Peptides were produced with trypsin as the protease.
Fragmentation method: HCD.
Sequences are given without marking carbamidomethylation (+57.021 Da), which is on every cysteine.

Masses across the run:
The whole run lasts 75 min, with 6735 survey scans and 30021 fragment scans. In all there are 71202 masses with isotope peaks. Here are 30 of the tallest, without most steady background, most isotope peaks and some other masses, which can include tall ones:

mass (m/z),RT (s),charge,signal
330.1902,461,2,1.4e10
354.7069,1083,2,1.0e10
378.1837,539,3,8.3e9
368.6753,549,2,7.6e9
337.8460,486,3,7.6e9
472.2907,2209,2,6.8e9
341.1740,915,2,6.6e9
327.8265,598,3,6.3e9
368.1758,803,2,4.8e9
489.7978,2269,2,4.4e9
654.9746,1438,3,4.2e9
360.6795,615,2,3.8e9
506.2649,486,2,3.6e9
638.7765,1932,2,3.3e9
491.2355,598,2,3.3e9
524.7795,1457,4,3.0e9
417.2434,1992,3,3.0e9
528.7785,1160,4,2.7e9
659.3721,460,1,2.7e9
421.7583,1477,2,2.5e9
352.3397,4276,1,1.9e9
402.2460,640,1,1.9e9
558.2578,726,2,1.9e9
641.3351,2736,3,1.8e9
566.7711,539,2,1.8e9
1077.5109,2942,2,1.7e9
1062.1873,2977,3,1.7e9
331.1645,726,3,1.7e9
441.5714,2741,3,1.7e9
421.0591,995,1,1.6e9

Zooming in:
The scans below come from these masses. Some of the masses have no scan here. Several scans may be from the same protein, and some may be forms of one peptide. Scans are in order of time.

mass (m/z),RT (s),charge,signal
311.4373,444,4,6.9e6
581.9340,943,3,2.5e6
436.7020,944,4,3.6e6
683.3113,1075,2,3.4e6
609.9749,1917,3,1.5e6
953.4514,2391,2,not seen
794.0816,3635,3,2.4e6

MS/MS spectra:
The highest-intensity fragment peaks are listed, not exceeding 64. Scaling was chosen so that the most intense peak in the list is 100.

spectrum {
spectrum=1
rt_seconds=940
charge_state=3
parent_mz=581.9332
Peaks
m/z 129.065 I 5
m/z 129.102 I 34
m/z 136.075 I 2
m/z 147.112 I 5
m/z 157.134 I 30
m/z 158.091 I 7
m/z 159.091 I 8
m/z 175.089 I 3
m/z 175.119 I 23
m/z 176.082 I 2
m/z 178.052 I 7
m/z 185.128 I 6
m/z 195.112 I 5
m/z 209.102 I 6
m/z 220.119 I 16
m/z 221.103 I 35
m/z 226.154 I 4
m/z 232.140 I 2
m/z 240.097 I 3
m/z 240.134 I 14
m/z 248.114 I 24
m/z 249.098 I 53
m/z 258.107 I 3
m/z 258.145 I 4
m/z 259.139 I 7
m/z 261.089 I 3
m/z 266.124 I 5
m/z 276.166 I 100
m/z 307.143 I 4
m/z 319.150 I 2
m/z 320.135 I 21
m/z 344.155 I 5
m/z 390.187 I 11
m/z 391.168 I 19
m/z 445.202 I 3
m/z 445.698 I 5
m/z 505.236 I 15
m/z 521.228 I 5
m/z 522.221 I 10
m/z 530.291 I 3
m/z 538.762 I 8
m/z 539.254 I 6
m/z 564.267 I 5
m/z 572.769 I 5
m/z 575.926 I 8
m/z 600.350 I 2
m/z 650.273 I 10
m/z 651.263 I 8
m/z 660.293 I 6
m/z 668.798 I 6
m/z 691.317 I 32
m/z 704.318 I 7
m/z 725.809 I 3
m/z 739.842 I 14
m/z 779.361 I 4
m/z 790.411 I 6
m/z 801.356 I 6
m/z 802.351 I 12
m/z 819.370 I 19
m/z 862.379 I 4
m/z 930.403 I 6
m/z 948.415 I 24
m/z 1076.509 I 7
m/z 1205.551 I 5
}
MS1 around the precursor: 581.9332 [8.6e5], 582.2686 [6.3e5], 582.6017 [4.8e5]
Proposed peptides:
  QHAAMEKEQWNDTR (0.99)
What each peak is: y1 +R (175.119), y2 +T (276.166), y4 +ND (505.236), y5 +W (691.317), y6 +Q (819.370), y7 +E (948.415), y8 +K (1076.509), y8²⁺ (538.762), y9 +E (1205.551), y10²⁺ +M (668.798), y11²⁺ +A (704.318), y12²⁺ +A (739.842), b2 +QH (266.124), y1-NH3 (158.091), y2-NH3 (259.139), y6-H2O (801.356), y6-NH3 (802.351), y7-H2O (930.403), y10-NH3²⁺ (660.293), b2-H2O (248.114), b2-NH3 (249.098), b3-H2O (319.150), b3-NH3 (320.135), b4-H2O (390.187), b4-NH3 (391.168), b5-H2O (521.228), b6-H2O (650.273), b12-H2O²⁺ (725.809), p-H2O³⁺ (575.926), int(HA) (209.102), int(EQ-H2O) (240.097), int(EK-H2O) (240.134), int(EQ) (258.107), int(EK) (258.145), int(ME) (261.089), Imm-W (159.091)

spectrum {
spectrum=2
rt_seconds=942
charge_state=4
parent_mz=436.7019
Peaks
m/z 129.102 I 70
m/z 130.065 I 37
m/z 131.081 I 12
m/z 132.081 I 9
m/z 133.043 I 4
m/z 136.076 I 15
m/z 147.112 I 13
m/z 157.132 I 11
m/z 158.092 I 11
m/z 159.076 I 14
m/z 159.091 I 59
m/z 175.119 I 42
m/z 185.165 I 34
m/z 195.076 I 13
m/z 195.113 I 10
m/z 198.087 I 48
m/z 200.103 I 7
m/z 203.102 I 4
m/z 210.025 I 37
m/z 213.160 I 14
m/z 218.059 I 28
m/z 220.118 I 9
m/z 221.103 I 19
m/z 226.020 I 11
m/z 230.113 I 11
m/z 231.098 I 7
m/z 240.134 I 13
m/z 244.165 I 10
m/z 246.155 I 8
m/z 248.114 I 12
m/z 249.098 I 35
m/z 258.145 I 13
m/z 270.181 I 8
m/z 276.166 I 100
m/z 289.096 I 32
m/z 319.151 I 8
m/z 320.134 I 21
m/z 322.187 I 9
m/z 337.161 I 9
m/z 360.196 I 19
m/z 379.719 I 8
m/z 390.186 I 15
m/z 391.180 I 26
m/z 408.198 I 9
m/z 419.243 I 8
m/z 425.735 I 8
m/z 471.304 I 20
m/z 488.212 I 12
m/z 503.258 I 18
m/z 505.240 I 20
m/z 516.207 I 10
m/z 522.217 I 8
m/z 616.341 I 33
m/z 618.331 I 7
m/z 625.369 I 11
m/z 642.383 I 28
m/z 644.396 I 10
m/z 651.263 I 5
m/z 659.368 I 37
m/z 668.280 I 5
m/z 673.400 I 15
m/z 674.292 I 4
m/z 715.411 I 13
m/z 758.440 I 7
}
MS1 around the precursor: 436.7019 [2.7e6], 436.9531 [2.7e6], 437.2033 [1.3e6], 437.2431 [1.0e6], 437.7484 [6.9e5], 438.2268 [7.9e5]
Same neutral mass as scan 1, at another charge and at about the same time. Shared peaks include scan 1's y1, y2 and y4.
Proposed peptides:
  QHAAMEKEQWNDTR (0.90)
What each peak is: y1 +R (175.119), y2 +T (276.166), y4 +ND (505.240), b3 +QHA (337.161), b4 +A (408.198), b6 +ME (668.280), y1-NH3 (158.092), y4-NH3 (488.212), y5-NH3 (674.292), b2-H2O (248.114), b2-NH3 (249.098), b3-H2O (319.151), b3-NH3 (320.134), b4-H2O (390.186), b5-NH3 (522.217), Imm-W (159.091)

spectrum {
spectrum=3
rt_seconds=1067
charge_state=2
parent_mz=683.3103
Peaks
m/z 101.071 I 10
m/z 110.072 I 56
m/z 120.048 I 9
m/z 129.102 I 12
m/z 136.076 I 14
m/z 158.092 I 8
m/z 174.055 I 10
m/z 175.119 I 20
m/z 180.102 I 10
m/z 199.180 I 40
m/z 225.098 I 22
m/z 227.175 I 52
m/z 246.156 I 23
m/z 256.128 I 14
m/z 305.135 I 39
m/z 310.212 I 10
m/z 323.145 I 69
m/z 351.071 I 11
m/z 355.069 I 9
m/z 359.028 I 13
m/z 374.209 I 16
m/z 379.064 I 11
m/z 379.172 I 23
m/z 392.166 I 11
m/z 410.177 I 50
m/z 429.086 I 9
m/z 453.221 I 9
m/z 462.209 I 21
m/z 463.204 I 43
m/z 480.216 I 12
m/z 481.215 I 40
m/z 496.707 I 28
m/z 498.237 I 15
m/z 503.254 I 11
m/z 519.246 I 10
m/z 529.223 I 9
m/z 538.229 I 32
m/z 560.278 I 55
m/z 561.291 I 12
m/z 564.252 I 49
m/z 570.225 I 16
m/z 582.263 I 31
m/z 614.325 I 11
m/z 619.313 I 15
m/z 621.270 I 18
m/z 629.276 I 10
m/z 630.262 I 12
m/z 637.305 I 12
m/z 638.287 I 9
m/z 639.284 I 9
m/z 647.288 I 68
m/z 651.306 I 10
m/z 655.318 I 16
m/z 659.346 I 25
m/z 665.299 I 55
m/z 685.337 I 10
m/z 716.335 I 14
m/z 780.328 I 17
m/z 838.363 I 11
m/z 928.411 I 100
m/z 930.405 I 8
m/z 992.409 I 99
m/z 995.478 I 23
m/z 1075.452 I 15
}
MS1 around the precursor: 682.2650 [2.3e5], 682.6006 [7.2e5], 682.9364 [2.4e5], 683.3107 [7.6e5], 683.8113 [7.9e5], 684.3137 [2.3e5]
Proposed peptides:
  LLM[Oxidation]PDNM[Oxidation]SQER (0.99)
What each peak is: y1 +R (175.119), y4 +SQE (519.246), y6 +NM[Oxidation] (780.328), y8 +PD (992.409), y8²⁺ (496.707), y9²⁺ +M[Oxidation] (570.225), b2 +LL (227.175), b3 +M[Oxidation] (374.209), y1-NH3 (158.092), y6-CH4SO (716.335), y8-CH4SO (928.411), y9-CH4SO (1075.452), y9-CH4SO²⁺ (538.229), b3-CH4SO (310.212), a2 (199.180), p-CH4SO²⁺ (651.306), Imm-Q (101.071)

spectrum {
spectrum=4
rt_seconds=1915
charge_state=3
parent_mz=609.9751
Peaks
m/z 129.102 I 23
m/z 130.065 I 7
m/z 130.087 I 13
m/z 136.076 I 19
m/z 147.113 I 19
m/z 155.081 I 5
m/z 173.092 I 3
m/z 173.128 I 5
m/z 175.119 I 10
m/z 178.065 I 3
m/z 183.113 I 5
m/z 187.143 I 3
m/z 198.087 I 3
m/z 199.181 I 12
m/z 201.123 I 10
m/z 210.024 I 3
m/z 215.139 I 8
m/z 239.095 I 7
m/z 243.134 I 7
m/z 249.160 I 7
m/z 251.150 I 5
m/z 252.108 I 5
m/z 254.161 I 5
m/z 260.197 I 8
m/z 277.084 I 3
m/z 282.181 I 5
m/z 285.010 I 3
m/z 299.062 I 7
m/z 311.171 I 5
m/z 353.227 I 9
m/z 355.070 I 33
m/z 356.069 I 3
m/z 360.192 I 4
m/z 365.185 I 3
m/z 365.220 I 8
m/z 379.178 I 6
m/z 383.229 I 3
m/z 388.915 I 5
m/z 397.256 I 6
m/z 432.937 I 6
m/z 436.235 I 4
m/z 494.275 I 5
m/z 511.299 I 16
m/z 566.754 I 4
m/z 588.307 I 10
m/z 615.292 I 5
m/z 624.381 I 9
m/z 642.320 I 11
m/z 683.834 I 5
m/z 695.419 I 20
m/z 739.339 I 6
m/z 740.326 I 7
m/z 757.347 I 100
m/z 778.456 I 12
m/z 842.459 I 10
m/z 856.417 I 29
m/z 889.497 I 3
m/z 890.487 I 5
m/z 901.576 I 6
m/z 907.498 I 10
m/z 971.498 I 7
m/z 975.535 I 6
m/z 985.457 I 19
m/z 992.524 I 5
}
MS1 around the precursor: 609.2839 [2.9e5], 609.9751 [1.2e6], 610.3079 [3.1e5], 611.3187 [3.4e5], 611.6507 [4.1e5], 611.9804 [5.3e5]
Proposed peptides:
  RPVSSDDVEM[Oxidation]ALNHIK via the M+1 peak (0.99)
What each peak is: y1 +K (147.113), y2 +I (260.197), y3 +H (397.256), y4 +N (511.299), y5 +L (624.381), y6 +A (695.419), y7 +M[Oxidation] (842.459), y8 +E (971.498), b2 +RP (254.161), b3 +V (353.227), b6 +SSD (642.320), b7 +D (757.347), b7²⁺ (379.178), b8 +V (856.417), b9 +E (985.457), b10²⁺ +M[Oxidation] (566.754), y1-H2O (129.102), y1-NH3 (130.087), y4-NH3 (494.275), y7-CH4SO (778.456), y8-CH4SO (907.498), b7-H2O (739.339), b7-NH3 (740.326), p-CH4SO³⁺ (588.307), int(HI) (251.150), int(NH) (252.108), int(EM[Oxidation]) (277.084)

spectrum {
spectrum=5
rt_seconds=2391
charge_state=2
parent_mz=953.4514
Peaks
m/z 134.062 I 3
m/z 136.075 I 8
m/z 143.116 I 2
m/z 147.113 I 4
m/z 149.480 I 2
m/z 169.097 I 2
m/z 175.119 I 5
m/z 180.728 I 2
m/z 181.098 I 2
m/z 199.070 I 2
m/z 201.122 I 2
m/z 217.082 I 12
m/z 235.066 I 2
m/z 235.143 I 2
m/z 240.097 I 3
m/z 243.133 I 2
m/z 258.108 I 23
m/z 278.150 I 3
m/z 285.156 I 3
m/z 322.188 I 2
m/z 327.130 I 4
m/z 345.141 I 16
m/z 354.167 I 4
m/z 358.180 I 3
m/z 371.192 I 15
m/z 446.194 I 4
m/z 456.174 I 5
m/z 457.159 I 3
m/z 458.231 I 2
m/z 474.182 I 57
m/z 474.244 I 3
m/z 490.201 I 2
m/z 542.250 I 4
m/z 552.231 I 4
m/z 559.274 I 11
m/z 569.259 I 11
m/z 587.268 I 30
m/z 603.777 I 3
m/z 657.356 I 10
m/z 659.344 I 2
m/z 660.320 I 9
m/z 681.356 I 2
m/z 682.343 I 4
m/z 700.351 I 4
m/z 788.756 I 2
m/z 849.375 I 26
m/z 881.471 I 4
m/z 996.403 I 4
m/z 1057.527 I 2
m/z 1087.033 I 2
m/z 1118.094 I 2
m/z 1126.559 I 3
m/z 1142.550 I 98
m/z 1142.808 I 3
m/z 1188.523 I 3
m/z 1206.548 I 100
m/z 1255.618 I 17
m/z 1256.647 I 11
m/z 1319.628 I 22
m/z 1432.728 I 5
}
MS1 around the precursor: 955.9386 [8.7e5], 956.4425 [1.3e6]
Proposed peptides:
  SEQELIPIM[Oxidation]PTEEMSR (0.99)
What each peak is: y1 +R (175.119), y7 (849.375), y8 +M[Oxidation] (996.403), y10 +PI (1206.548), y10²⁺ (603.777), y11 +I (1319.628), y11²⁺ (660.320), y12 +L (1432.728), b2 +SE (217.082), b3 +Q (345.141), b4 +E (474.182), b5 +L (587.268), b6 +I (700.351), b9 +PIM[Oxidation] (1057.527), b11 +PT (1255.618), y8-NH3²⁺ (490.201), y10-CH4SO (1142.550), b2-H2O (199.070), b3-H2O (327.130), b4-H2O (456.174), b4-NH3 (457.159), b5-H2O (569.259), b6-H2O (682.343), a5 (559.274), int(EQ-H2O) (240.097), int(EL) (243.133), int(EQ) (258.108), int(PIM[Oxidation]) (358.180), int(QEL) (371.192)

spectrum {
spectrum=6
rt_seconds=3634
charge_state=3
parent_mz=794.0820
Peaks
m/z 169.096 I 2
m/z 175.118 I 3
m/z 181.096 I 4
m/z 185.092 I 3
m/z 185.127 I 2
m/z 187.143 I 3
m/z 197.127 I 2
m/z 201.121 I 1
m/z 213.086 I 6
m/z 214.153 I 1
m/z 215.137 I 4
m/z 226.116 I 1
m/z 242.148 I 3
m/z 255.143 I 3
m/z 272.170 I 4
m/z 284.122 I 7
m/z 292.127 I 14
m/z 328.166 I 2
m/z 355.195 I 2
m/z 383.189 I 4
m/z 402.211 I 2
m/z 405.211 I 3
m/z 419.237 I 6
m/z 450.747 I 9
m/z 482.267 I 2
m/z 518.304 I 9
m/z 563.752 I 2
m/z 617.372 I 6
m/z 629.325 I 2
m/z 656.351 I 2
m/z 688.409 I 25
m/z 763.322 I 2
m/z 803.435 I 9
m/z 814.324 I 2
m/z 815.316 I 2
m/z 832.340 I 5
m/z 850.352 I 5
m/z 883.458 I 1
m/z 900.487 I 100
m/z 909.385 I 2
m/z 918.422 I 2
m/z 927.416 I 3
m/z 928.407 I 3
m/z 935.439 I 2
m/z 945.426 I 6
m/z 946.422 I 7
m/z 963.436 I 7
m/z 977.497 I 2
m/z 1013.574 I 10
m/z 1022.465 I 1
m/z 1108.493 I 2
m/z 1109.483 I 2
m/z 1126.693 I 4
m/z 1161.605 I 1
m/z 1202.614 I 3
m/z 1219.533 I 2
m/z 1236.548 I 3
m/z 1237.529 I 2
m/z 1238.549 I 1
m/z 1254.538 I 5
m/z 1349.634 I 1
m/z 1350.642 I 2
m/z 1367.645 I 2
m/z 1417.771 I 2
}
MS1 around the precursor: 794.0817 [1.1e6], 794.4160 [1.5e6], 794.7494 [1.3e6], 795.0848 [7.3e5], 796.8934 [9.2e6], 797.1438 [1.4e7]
Proposed peptides:
  LTMSTDNSIYQLLPDAVVFPR (0.99)
What each peak is: y1 +R (175.118), y2 +P (272.170), y3 +F (419.237), y4 +V (518.304), y5 +V (617.372), y6 +A (688.409), y7 +D (803.435), y8 +P (900.487), y8²⁺ (450.747), y9 +L (1013.574), y12 +YQL (1417.771), b2 +LT (215.137), b7 (763.322), b8 +S (850.352), b9 +I (963.436), b12 +YQL (1367.645), y2-NH3 (255.143), y3-NH3 (402.211), y8-NH3 (883.458), b2-H2O (197.127), b3-H2O (328.166), b8-H2O (832.340), b9-H2O (945.426), b10-H2O (1108.493), b10-NH3 (1109.483), b11-H2O (1236.548), b11-NH3 (1237.529), b12-H2O (1349.634), a2 (187.143), a9 (935.439), int(PD-CO) (185.092), int(SI) (201.121), int(PD) (213.086), int(QL-CO) (214.153), int(QL) (242.148), int(PDA) (284.122), int(YQ) (292.127), int(PDAV) (383.189), int(IYQ) (405.211), int(PDAVVF) (629.325), b9-H2O+i (946.422), b12-H2O+i (1350.642)

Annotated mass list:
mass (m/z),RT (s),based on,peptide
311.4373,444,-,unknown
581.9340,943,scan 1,QHAAMEKEQWNDTR
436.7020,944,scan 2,QHAAMEKEQWNDTR
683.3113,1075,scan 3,LLM[Oxidation]PDNM[Oxidation]SQER
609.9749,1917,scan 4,RPVSSDDVEM[Oxidation]ALNHIK via the M+1 peak
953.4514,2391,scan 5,SEQELIPIM[Oxidation]PTEEMSR
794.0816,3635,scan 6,LTMSTDNSIYQLLPDAVVFPR